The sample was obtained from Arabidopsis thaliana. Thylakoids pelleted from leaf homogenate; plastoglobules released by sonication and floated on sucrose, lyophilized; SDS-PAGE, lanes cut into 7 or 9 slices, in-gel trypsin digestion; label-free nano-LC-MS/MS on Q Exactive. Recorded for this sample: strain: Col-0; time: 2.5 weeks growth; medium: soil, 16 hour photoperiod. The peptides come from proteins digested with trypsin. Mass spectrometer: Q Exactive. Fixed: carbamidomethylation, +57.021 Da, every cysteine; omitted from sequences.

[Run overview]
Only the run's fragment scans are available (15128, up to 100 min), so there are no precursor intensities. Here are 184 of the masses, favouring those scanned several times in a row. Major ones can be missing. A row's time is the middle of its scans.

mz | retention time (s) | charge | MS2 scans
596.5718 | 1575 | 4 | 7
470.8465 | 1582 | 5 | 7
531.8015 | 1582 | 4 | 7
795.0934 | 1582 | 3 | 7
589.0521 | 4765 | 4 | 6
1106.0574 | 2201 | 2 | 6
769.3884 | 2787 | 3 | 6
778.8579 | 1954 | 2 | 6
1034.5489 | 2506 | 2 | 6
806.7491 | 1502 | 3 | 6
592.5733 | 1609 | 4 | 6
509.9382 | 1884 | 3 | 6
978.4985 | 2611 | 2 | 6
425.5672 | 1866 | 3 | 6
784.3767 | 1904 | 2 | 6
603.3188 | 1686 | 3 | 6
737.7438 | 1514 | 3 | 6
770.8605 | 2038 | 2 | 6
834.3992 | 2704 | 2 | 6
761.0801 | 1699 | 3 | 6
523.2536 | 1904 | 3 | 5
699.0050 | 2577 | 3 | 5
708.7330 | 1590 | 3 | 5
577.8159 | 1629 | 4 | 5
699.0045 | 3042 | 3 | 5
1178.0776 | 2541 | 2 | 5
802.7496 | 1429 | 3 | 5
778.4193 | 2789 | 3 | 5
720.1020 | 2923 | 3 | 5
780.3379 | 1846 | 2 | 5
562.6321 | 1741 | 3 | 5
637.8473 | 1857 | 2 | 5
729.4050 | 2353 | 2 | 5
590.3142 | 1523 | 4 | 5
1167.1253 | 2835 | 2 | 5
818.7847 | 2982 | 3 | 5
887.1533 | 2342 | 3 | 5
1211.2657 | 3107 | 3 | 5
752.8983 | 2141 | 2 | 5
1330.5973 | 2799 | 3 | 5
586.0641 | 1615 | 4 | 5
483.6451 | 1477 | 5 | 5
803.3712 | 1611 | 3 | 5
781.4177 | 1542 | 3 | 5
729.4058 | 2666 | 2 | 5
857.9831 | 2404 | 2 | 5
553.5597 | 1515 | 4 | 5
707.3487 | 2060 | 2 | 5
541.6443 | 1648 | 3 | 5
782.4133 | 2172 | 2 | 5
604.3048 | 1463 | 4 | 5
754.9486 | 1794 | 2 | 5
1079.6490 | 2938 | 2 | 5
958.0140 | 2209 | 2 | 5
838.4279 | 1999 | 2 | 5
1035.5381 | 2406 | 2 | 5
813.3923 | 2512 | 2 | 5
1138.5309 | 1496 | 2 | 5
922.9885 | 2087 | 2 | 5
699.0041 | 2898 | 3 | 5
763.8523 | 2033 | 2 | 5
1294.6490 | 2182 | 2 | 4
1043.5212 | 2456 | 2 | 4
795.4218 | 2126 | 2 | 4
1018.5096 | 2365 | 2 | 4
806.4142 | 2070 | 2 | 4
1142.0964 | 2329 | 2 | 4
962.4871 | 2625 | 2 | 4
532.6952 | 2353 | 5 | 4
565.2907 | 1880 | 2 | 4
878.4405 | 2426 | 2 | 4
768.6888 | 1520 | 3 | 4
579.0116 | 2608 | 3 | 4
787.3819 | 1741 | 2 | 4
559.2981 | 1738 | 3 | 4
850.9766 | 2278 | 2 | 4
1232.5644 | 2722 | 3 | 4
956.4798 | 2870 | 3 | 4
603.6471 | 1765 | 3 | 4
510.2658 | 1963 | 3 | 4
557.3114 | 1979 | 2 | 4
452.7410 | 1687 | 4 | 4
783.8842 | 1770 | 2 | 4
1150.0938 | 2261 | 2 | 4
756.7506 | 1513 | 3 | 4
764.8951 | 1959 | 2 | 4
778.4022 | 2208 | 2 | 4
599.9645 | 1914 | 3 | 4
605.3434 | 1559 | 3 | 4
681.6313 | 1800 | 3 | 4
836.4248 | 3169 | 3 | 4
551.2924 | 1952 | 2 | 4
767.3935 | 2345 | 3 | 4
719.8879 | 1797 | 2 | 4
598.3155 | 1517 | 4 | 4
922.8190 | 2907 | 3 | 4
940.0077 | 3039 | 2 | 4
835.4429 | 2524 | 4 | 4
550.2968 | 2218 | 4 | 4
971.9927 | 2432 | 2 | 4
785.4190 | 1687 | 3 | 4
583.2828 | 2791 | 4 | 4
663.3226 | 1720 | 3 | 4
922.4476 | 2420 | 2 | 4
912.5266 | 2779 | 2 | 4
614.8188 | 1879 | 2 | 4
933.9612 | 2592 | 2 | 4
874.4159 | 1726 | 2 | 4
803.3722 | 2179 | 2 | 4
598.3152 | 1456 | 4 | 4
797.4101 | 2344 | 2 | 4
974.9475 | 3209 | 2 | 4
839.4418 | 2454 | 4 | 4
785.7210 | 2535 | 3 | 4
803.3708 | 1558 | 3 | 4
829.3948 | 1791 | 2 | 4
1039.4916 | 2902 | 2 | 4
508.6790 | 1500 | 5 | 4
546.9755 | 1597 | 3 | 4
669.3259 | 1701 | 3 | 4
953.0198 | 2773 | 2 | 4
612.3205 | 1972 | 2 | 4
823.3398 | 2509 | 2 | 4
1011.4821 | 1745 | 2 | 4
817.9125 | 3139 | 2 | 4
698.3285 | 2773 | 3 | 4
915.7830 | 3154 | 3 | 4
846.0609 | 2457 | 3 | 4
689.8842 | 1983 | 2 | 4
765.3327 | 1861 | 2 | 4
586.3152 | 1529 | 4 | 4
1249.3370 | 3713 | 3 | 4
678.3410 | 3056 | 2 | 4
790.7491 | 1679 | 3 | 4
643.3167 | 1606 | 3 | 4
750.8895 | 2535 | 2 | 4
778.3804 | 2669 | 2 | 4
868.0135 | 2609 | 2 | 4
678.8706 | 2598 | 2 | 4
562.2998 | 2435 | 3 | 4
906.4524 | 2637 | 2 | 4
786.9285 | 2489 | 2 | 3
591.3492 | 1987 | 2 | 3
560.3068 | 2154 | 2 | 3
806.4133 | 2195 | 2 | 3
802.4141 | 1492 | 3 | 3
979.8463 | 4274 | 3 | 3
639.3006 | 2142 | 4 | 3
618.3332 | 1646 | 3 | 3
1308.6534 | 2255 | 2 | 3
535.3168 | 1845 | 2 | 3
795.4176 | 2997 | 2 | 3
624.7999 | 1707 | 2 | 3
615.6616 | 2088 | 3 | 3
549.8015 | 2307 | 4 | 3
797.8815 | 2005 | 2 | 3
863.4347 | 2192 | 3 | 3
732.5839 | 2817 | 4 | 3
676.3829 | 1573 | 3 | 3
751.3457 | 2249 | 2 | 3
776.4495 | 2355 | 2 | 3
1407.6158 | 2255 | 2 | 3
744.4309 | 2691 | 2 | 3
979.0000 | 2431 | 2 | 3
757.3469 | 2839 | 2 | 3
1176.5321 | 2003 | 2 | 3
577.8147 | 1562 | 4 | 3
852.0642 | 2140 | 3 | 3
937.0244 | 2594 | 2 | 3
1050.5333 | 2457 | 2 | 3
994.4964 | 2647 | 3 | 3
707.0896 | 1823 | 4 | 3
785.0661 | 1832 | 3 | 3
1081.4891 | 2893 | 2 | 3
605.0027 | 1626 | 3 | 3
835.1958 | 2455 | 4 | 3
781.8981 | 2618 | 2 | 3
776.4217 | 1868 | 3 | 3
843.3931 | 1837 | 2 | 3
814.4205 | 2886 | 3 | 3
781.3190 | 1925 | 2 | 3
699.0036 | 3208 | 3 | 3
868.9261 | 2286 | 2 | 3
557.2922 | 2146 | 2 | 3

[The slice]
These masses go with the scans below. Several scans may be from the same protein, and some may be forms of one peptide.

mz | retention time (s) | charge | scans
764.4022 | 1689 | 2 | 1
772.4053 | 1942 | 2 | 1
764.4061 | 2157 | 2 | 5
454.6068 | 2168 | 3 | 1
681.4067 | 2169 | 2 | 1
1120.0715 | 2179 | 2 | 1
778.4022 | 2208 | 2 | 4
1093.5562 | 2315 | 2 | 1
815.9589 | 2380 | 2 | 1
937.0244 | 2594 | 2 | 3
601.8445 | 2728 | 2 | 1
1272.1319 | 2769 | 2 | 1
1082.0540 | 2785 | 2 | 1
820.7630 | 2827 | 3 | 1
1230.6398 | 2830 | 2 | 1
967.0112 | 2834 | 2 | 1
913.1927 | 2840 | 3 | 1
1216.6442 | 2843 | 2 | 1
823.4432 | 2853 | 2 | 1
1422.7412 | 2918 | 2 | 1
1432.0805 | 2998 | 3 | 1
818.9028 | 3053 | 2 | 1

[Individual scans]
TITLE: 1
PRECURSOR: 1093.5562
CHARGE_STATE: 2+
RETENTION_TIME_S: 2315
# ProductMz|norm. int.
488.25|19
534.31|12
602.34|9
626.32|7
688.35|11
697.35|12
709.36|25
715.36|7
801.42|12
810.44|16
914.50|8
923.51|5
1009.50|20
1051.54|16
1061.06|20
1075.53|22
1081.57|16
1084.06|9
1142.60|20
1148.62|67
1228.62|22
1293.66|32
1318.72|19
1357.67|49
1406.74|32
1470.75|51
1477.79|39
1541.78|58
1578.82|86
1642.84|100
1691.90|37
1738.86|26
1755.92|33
Explained peaks: 1642.84 is y14 | 1541.78 is y13 | 1470.75 is y12 | 1357.67 is y11 | 1477.79 is y13-CH4SO | 1755.92 is y15 | 1293.66 is y11-CH4SO | 1406.74 is y12-CH4SO | 1738.86 is y15-NH3 | 1228.62 is y10 | 1061.06 is prec-CH4SO²⁺ | 1081.57 is y9 | 810.44 is y6 | 534.31 is y4 | 697.35 is b8-H2O | 1084.06 is prec-H2O²⁺ | 715.36 is b8 | 626.32 is b7-H2O | 923.51 is y7
Leading candidate: GAETALTALEM(ox)ASLFEHHLK with an M+1 precursor
P(correct): 99%
Other contenders: none
Protein: 6,7-dimethyl-8-ribityllumazine synthase, chloroplastic (At2g44050, O80575)

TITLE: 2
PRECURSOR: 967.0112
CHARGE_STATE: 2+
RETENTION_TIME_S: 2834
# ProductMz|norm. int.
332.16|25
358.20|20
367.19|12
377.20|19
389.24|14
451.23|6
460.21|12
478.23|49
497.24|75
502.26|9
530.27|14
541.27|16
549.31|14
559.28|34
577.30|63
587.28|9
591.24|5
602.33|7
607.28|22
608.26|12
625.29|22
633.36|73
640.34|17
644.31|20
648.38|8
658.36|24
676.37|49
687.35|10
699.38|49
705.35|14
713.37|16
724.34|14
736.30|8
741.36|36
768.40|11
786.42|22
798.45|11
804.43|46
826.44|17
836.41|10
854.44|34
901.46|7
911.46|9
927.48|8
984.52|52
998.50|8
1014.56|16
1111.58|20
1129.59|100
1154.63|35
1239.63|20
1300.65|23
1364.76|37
Explained peaks: 1129.59 is y11 | 497.24 is int. PINGD | 633.36 is y6 | 577.30 is b5 | 478.23 is b4 | 676.37 is b6 | 804.43 is b7 | 559.28 is b5-H2O | 332.16 is b3-H2O | 658.36 is b6-H2O | 1300.65 is b12 | 786.42 is b7-H2O | 1111.58 is b10-NH3 | 1239.63 is y12-H2O | 1014.56 is b9 | 549.31 is a5 | 389.24 is y4 | 648.38 is a6
Leading candidate: TTFQVVQPINGDPFIGSL
P(correct): 90%
Other contenders: none
Protein: Photosystem I reaction center subunit XI, chloroplastic (PSAL, Q9SUI4)

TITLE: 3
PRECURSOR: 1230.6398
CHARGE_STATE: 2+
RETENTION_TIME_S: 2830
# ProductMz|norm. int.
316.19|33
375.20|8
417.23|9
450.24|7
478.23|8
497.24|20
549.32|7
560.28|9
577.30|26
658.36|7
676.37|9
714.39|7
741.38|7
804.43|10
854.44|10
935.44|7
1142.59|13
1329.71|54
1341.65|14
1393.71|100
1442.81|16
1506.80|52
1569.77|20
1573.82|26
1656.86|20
Against scan 2, the neutral mass is about 527.26 Da heavier. The peaks in common include scan 2's b4, b5, b6 and b7. Moved by the same mass: that scan's y11 to 1656.86 (y16 here).
Explained peaks: 316.19 is y3 | 577.30 is b5 | 1656.86 is y16 | 497.24 is int. PINGD | 804.43 is b7 | 417.23 is y4 | 676.37 is b6 | 560.28 is b5-NH3 | 478.23 is b4 | 658.36 is b6-H2O | 450.24 is a4
Leading candidate: TTFQVVQPINGDPFIGSLETPVT
P(correct): 90%
Other contenders: none
Protein: Photosystem I reaction center subunit XI, chloroplastic (PSAL, Q9SUI4)

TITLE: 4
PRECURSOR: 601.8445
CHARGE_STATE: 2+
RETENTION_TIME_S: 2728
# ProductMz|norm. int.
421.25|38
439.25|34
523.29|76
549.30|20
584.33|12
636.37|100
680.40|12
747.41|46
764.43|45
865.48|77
Explained peaks: 636.37 is y6 | 865.48 is y8 | 523.29 is y5 | 747.41 is y7-NH3 | 764.43 is y7 | 421.25 is b4-H2O | 439.25 is b4 | 549.30 is b5-H2O | 680.40 is b6
Leading candidate: (pyro)-QLLTQLGATFK
P(correct): 90%
Other contenders: none
Protein: Glutaredoxin-C1 (GRXC1, Q8L8T2)

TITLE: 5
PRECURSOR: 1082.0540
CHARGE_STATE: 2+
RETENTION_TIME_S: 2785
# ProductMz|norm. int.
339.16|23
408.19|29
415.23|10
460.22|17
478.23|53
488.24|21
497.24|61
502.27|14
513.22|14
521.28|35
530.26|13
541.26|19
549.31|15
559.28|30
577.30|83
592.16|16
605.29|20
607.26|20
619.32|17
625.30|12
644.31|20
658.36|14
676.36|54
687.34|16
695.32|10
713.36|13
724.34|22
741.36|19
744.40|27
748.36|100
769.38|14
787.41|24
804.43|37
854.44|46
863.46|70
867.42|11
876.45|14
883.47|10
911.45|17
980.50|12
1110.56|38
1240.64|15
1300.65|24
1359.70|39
Against scan 2, the neutral mass is about 230.09 Da heavier. Shared peaks include scan 2's b4, b5, b6, b7 and b12. Moved by the same mass: that scan's y4 to 619.32 (y6 here), y6 to 863.46 (y8 here), y11 to 1359.70 (y13 here).
Explained peaks: 577.30 is b5 | 863.46 is y8 | 497.24 is int. PINGD | 676.36 is b6 | 478.23 is b4 | 1359.70 is y13 | 804.43 is b7 | 559.28 is b5-H2O | 787.41 is b7-NH3 | 1300.65 is b12 | 488.24 is y5-H2O | 619.32 is y6 | 460.22 is b4-H2O | 549.31 is a5 | 502.27 is int. PFIGS | 658.36 is b6-H2O | 883.47 is b8-H2O
Leading candidate: TTFQVVQPINGDPFIGSLET
P(correct): 90%
Other contenders: none
Protein: Photosystem I reaction center subunit XI, chloroplastic (PSAL, Q9SUI4)

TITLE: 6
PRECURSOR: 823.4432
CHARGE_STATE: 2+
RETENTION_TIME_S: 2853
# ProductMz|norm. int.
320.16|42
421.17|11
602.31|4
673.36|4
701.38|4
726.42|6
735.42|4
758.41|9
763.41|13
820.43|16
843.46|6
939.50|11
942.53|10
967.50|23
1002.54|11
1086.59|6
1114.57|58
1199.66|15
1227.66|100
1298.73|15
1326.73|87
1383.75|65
Explained peaks: 1227.66 is b12 | 1326.73 is b13 | 1383.75 is b14 | 1114.57 is b11 | 320.16 is y3 | 967.50 is b10 | 820.43 is b9 | 1199.66 is a12 | 1298.73 is a13 | 763.41 is b8 | 939.50 is a10 | 735.42 is a8
Leading candidate: GVEVGLAHGFFLVGPF
P(correct): 90%
Other contenders: none
Protein: Photosystem I reaction center subunit XI, chloroplastic (PSAL, Q9SUI4)

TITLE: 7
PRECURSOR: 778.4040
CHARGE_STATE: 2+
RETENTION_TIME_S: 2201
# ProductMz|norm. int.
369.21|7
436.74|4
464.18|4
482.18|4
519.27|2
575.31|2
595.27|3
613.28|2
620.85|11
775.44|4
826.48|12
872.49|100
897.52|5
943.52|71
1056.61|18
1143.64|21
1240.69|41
Explained peaks: 872.49 is y8 | 943.52 is y9 | 1240.69 is y12 | 1143.64 is y11 | 1056.61 is y10 | 620.85 is y12²⁺ | 369.21 is int. PSIA | 436.74 is y8²⁺ | 775.44 is y7 | 482.18 is b5-H2O | 595.27 is b6-H2O | 575.31 is y5 | 613.28 is b6
Leading candidate: EGEPSIAPSLT(fo)LTGR
P(correct): 40%
Other contenders: EGEPSIAPSLTLT(fo)GR (prob. 40%); EGEPSIAPS(fo)LTLTGR (prob. 5%)
Protein: Photosystem I reaction center subunit XI, chloroplastic (PSAL, Q9SUI4)

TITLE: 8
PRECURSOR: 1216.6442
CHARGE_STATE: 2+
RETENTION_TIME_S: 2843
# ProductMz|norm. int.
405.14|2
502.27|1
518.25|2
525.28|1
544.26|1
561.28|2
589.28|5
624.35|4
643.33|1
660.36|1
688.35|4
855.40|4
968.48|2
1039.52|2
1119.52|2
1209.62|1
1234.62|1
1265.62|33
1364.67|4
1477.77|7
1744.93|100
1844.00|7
Explained peaks: 1744.93 is y16 | 1265.62 is y11 | 1844.00 is y17 | 1477.77 is y13 | 589.28 is b5 | 855.40 is y7 | 624.35 is b6-CH4SO | 688.35 is b6 | 561.28 is a5 | 1039.52 is y9 | 518.25 is b4 | 968.48 is y8 | 660.36 is a6
Leading candidate: WAM(ox)LAVPGILVPEALGYGNW(diox)VK
P(correct): 25%
Other contenders: W(ox)AMLAVPGILVPEALGYGNW(diox)VK (prob. 10%)
Protein: Chlorophyll a-b binding protein 6, chloroplastic (LHCA1, Q01667), if the peptide is right

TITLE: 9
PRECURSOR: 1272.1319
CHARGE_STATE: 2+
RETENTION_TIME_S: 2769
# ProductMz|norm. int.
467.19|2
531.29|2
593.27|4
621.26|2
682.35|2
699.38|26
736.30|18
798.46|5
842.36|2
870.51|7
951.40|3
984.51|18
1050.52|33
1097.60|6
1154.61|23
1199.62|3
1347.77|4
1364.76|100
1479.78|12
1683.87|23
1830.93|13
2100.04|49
Explained peaks: 1364.76 is y13 | 2100.04 is y20 | 1050.52 is y20²⁺ | 699.38 is y6 | 1154.61 is y11 | 1683.87 is y16 | 984.51 is y9 | 1830.93 is y17 | 1479.78 is y14 | 1097.60 is y10 | 798.46 is y7 | 682.35 is y6-NH3 | 842.36 is b9-H2O | 467.19 is int. DFGF | 531.29 is y4 | 621.26 is int. PGDFGF
Leading candidate: LDGSAPGDFGFDPLGLGEVPANLER
P(correct): 90%
Other contenders: none
Protein: Chlorophyll a-b binding protein 6, chloroplastic (LHCA1, Q01667)

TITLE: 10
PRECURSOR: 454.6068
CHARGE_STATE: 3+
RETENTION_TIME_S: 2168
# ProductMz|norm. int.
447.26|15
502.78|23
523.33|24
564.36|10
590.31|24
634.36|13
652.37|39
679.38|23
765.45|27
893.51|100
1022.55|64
Explained peaks: 893.51 is y8 | 1022.55 is y9 | 652.37 is y5 | 765.45 is y6 | 523.33 is y4 | 502.78 is y9-H2O²⁺ | 447.26 is y8²⁺ | 634.36 is y5-H2O
Leading candidate: LLLEGAIETFKK
P(correct): 90%
Other contenders: none
Protein: 6,7-dimethyl-8-ribityllumazine synthase, chloroplastic (At2g44050, O80575)

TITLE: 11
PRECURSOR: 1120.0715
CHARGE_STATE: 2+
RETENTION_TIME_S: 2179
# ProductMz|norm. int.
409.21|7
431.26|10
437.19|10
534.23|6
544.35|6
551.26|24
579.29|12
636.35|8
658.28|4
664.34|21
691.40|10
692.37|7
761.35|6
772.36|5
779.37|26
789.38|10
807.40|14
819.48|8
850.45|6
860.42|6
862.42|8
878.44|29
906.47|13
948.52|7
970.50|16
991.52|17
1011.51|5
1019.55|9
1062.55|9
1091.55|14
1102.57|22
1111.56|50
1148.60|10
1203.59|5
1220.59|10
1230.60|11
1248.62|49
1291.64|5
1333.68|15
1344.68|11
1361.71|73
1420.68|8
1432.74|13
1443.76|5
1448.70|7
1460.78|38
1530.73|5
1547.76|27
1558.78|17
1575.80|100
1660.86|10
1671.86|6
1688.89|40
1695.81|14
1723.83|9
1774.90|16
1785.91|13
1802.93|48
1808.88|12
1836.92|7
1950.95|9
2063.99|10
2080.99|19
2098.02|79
Explained peaks: none
Leading candidate: unidentified

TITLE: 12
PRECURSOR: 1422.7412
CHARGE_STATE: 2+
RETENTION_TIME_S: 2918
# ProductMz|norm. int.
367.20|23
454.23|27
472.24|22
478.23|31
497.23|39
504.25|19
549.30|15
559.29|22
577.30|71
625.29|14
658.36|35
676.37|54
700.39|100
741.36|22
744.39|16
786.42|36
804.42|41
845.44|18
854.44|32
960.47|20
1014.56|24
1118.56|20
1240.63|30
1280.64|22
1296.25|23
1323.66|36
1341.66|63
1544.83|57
Compared with scan 3, the neutral mass is about 384.20 Da heavier. Recurring here: that scan's b4, b5, b6 and b7. Shifted by that mass: that scan's y3 to 700.39 (y7 here).
Explained peaks: 700.39 is y7 | 577.30 is b5 | 1544.83 is y15 | 676.37 is b6 | 804.42 is b7 | 786.42 is b7-H2O | 658.36 is b6-H2O | 478.23 is b4 | 1014.56 is b9 | 472.24 is int. PVTSS | 559.29 is b5-H2O | 549.30 is a5
Leading candidate: TTFQVVQPINGDPFIGSLETPVTSSPL
P(correct): 90%
Other contenders: none
Protein: Photosystem I reaction center subunit XI, chloroplastic (PSAL, Q9SUI4)

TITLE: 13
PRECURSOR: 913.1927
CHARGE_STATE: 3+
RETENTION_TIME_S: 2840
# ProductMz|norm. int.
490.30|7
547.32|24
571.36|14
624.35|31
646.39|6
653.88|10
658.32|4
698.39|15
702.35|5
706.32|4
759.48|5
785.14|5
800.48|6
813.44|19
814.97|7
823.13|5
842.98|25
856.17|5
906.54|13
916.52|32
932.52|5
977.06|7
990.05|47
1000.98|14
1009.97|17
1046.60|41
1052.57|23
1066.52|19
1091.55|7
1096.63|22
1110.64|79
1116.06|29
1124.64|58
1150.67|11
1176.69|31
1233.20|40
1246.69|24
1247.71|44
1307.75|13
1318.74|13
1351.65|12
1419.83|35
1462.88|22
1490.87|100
Explained peaks: 1490.87 is b15 | 1110.64 is y10 | 1124.64 is b22²⁺ | 990.05 is b19²⁺ | 1247.71 is y11 | 1046.60 is b20²⁺ | 1419.83 is b14 | 916.52 is b18²⁺ | 1176.69 is y22²⁺ | 624.35 is y11²⁺ | 842.98 is b17²⁺ | 547.32 is y5 | 1246.69 is b24²⁺ | 1462.88 is a15 | 1318.74 is y12 | 906.54 is y8 | 1150.67 is b11 | 653.88 is b13²⁺ | 490.30 is y4 | 646.39 is y6 | 759.48 is y7
Leading candidate: TAVNPLLRGVEVGLAHGFFLVGPFVK
P(correct): 99%
Other contenders: none
Protein: Photosystem I reaction center subunit XI, chloroplastic (PSAL, Q9SUI4)

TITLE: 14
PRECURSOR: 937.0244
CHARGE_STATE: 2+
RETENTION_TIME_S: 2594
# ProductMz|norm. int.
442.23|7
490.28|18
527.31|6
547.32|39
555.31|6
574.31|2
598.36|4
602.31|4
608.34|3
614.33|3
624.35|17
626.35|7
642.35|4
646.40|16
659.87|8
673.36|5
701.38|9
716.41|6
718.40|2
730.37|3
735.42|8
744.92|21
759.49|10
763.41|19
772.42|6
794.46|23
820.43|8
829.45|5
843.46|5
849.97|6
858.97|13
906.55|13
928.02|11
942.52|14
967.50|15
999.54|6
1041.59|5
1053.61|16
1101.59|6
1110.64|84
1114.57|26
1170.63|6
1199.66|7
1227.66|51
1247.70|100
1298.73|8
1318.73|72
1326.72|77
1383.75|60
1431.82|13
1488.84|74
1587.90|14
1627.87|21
Relative to scan 6, the neutral mass is about 227.16 Da heavier. The peaks in common include that scan's b8, b9, b10, b11, b12, b13 and b14. Moved by the same mass: scan 6's y3 to 547.32 (y5 here).
Explained peaks: 1247.70 is y11 | 1110.64 is y10 | 1326.72 is b13 | 1488.84 is y14 | 1318.73 is y12 | 1383.75 is b14 | 1227.66 is b12 | 547.32 is y5 | 1114.57 is b11 | 794.46 is y15²⁺ | 744.92 is y14²⁺ | 1627.87 is b16 | 763.41 is b8 | 624.35 is y11²⁺ | 646.40 is y6 | 1053.61 is y9 | 967.50 is b10 | 1587.90 is y15 | 906.55 is y8 | 858.97 is y16²⁺ | 1431.82 is y13 | 928.02 is prec-H2O²⁺ | 820.43 is b9 | 1298.73 is a13 | 659.87 is y12²⁺ | 735.42 is a8 | 626.35 is b7 | 1199.66 is a12 | 442.23 is b5 | 555.31 is b6 | 527.31 is y9²⁺ | 849.97 is y16-H2O²⁺ | 716.41 is y13²⁺ | 598.36 is a7 | 614.33 is b12²⁺ | 608.34 is b7-H2O
Leading candidate: GVEVGLAHGFFLVGPFVK
P(correct): 99%
Other contenders: none
Protein: Photosystem I reaction center subunit XI, chloroplastic (PSAL, Q9SUI4)

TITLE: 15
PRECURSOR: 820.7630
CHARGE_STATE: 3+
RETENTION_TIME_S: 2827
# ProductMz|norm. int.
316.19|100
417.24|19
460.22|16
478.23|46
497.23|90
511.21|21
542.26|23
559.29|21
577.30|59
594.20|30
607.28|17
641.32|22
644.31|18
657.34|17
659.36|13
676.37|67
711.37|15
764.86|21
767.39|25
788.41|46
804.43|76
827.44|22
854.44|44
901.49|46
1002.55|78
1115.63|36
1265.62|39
Same neutral mass as scan 3, at another charge and at about the same time. Shared peaks include that scan's b4, b5, b6, b7, y3 and y4.
Explained peaks: 316.19 is y3 | 804.43 is b7 | 676.37 is b6 | 577.30 is b5 | 901.49 is b8 | 478.23 is b4 | 559.29 is b5-H2O | 417.24 is y4 | 460.22 is b4-H2O | 659.36 is y6
Leading candidate: TTFQVVQPINGDPFIGSLETPVT
P(correct): 90%
Other contenders: none
Protein: Photosystem I reaction center subunit XI, chloroplastic (PSAL, Q9SUI4)

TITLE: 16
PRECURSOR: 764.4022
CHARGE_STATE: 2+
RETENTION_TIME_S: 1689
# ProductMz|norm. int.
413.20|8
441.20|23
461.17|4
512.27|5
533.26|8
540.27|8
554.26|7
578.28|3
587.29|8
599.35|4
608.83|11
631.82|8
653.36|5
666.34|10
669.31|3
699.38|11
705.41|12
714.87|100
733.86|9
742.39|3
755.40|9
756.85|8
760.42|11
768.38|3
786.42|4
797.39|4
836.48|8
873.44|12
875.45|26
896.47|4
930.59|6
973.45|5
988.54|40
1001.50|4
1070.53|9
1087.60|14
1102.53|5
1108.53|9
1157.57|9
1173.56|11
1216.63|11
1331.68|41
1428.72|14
Explained peaks: 714.87 is y12²⁺ | 1331.68 is y11 | 988.54 is y8 | 875.45 is y7 | 441.20 is b4 | 1087.60 is y9 | 1428.72 is y12 | 760.42 is y6 | 1216.63 is y10 | 608.83 is y10²⁺ | 666.34 is y11²⁺ | 755.40 is prec-H2O²⁺ | 533.26 is y4 | 540.27 is b5 | 653.36 is b6 | 512.27 is a5 | 896.47 is b8 | 669.31 is int. PDEVID | 768.38 is b7 | 742.39 is y6-H2O
Leading candidate: VPDEVIDKVQEEK
P(correct): 99%
Other contenders: none
Protein: Sm-like protein LSM4 (LSM4, F4K4E3)

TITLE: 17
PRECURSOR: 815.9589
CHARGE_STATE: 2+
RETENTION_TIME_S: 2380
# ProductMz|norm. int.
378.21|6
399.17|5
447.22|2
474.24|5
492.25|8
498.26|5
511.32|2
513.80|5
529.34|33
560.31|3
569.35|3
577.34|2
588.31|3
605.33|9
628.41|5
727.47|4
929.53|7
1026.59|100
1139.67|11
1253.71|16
Explained peaks: 1026.59 is y10 | 529.34 is y5 | 1253.71 is y12 | 1139.67 is y11 | 605.33 is b5 | 492.25 is b4 | 929.53 is y9 | 498.26 is int. PSDVV | 513.80 is y10²⁺ | 628.41 is y6 | 474.24 is b4-H2O | 727.47 is y7 | 588.31 is b5-NH3 | 511.32 is y5-H2O | 577.34 is a5
Leading candidate: TYLNLPSDVVPATLK
P(correct): 99%
Other contenders: none
Protein: Small ribosomal subunit protein eS10z (RPS10A, Q9SW09) (or a close relative)

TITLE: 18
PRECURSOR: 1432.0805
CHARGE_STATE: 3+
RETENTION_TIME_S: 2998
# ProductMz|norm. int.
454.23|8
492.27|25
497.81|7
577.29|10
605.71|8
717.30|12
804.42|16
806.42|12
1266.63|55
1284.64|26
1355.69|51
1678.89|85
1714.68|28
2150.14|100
Explained peaks: 2150.14 is y19 | 1678.89 is y14 | 1266.63 is y10-H2O | 1355.69 is y11 | 1284.64 is y10 | 492.27 is y4 | 804.42 is b7 | 806.42 is y7 | 577.29 is b5
Leading candidate: TTFQVVQPINGDPFIGSLETPVTSSPLIAW(ox)YLSNLPGYR
P(correct): 35%
Other contenders: none
Protein: Photosystem I reaction center subunit XI, chloroplastic (PSAL, Q9SUI4), if the peptide is right

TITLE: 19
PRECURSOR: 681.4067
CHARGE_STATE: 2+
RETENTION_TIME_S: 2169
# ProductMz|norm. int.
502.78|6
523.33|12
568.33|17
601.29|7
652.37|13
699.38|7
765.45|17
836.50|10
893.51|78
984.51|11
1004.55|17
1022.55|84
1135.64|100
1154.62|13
Same neutral mass as scan 10, in a different charge state and at about the same time. Shared peaks include scan 10's y4, y5, y6, y8 and y9.
Explained peaks: 1135.64 is y10 | 1022.55 is y9 | 893.51 is y8 | 765.45 is y6 | 568.33 is y10²⁺ | 1004.55 is y9-H2O | 652.37 is y5 | 523.33 is y4 | 836.50 is y7 | 502.78 is y9-H2O²⁺
Leading candidate: LLLEGAIETFKK
P(correct): 99%
Other contenders: none
Protein: 6,7-dimethyl-8-ribityllumazine synthase, chloroplastic (At2g44050, O80575)

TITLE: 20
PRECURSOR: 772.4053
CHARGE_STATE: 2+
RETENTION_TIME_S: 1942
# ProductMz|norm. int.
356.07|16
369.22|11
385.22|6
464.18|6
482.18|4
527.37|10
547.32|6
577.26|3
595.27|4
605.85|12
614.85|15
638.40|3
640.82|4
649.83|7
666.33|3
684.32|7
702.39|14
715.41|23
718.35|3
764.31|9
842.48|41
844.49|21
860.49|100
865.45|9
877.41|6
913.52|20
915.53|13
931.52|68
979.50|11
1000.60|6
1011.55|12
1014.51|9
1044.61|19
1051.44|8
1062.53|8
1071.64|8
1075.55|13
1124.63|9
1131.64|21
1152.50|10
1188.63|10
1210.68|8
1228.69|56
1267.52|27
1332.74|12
Explained peaks: 860.49 is y8 | 931.52 is y9 | 1228.69 is y12 | 842.48 is y8-H2O | 1131.64 is y11 | 913.52 is y9-H2O | 1044.61 is y10 | 614.85 is y12²⁺ | 605.85 is y12-H2O²⁺ | 1210.68 is y12-H2O | 684.32 is b7 | 547.32 is y5 | 595.27 is b6-H2O
Leading candidate: EGEPSIAP(ox)SLTLTGR
P(correct): 40%
Other contenders: none
Protein: Photosystem I reaction center subunit XI, chloroplastic (PSAL, Q9SUI4), if the peptide is right

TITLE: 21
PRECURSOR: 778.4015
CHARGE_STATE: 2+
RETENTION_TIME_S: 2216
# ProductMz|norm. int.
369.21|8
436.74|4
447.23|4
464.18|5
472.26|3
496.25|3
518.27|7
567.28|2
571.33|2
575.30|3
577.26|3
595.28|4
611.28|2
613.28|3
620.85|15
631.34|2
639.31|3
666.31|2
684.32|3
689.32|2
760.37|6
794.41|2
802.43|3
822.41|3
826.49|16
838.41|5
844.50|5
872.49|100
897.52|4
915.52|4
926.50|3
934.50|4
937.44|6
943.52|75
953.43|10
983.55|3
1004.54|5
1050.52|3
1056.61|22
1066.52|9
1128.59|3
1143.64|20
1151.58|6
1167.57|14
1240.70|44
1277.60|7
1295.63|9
Explained peaks: 872.49 is y8 | 943.52 is y9 | 1240.70 is y12 | 1056.61 is y10 | 1143.64 is y11 | 620.85 is y12²⁺ | 369.21 is int. PSIA | 436.74 is y8²⁺ | 595.28 is b6-H2O | 684.32 is b7 | 472.26 is y9²⁺ | 926.50 is y9-NH3 | 613.28 is b6 | 666.31 is b7-H2O
Leading candidate: EGEPSIAPS(fo)LTLTGR
P(correct): 20%
Other contenders: EGEPSIAPSLT(fo)LTGR (prob. 10%); EGEPSIAPSLTLT(fo)GR (prob. 10%)
Protein: Photosystem I reaction center subunit XI, chloroplastic (PSAL, Q9SUI4), if the peptide is right

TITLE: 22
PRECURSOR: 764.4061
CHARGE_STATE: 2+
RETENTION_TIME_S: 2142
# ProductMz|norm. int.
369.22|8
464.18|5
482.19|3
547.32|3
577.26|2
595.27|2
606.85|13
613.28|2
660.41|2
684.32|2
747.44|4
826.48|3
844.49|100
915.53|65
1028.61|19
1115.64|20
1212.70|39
Explained peaks: 844.49 is y8 | 915.53 is y9 | 1212.70 is y12 | 1115.64 is y11 | 1028.61 is y10 | 606.85 is y12²⁺ | 747.44 is y7 | 482.19 is b5-H2O | 547.32 is y5 | 826.48 is y8-H2O | 595.27 is b6-H2O | 684.32 is b7 | 660.41 is y6 | 613.28 is b6
Leading candidate: EGEPSIAPSLTLTGR
P(correct): 99%
Other contenders: none
Protein: Photosystem I reaction center subunit XI, chloroplastic (PSAL, Q9SUI4)

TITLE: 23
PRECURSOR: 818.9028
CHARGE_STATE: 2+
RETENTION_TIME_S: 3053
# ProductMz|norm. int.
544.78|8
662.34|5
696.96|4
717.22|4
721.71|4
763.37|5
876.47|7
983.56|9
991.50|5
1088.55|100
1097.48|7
Explained peaks: 1088.55 is y10 | 544.78 is y10²⁺ | 991.50 is y9 | 662.34 is y6
Leading candidate: SSM(ox)ARPESLTDALSR
P(correct): 60%
Other contenders: none
Protein: PRA1 family protein B1 (PRA1B1, Q9LYN0), if the peptide is right

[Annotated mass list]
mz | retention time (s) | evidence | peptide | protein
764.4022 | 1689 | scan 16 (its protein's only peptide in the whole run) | VPDEVIDKVQEEK | LSM4 (rests on one peptide)
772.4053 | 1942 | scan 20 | EGEPSIAP(ox)SLTLTGR (only a guess) | PSAL, if the peptide is right
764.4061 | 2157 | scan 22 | EGEPSIAPSLTLTGR | PSAL
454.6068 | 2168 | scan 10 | LLLEGAIETFKK | At2g44050
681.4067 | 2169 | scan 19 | LLLEGAIETFKK | At2g44050
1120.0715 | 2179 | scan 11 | unknown | -
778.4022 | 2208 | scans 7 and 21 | EGEPSIAPSLT(fo)LTGR (site uncertain) | PSAL
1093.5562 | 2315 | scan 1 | GAETALTALEM(ox)ASLFEHHLK with an M+1 precursor | At2g44050
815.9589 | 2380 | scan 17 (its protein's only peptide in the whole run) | TYLNLPSDVVPATLK | RPS10A (or a close relative) (rests on one peptide)
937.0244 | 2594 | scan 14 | GVEVGLAHGFFLVGPFVK | PSAL
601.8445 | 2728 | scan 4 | (pyro)-QLLTQLGATFK | GRXC1
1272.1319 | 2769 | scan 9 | LDGSAPGDFGFDPLGLGEVPANLER | LHCA1
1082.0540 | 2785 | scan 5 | TTFQVVQPINGDPFIGSLET | PSAL
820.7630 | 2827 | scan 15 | TTFQVVQPINGDPFIGSLETPVT | PSAL
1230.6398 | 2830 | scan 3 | TTFQVVQPINGDPFIGSLETPVT | PSAL
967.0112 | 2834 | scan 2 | TTFQVVQPINGDPFIGSL | PSAL
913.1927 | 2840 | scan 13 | TAVNPLLRGVEVGLAHGFFLVGPFVK | PSAL
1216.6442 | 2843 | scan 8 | WAM(ox)LAVPGILVPEALGYGNW(diox)VK (only a guess) | LHCA1, if the peptide is right
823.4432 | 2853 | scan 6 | GVEVGLAHGFFLVGPF | PSAL
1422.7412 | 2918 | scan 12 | TTFQVVQPINGDPFIGSLETPVTSSPL | PSAL
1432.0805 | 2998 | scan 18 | TTFQVVQPINGDPFIGSLETPVTSSPLIAW(ox)YLSNLPGYR (only a guess) | PSAL, if the peptide is right
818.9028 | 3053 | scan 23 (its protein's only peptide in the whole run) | SSM(ox)ARPESLTDALSR (uncertain) | PRA1B1, if the peptide is right (rests on one peptide)

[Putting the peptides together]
- Scans 1, 10 and 19: 2 peptides of 6,7-dimethyl-8-ribityllumazine synthase, chloroplastic (At2g44050, O80575). These scans cover residues 101-112 and 208-227 of its 227 residues.
- Scans 2, 3, 5, 6, 7, 12, 13, 14, 15 and 22: 8 peptides of Photosystem I reaction center subunit XI, chloroplastic (PSAL, Q9SUI4). These scans cover residues 57-83, 96-121 and 160-174 of its 219 residues. Scans 18, 20 and 21 may belong here too.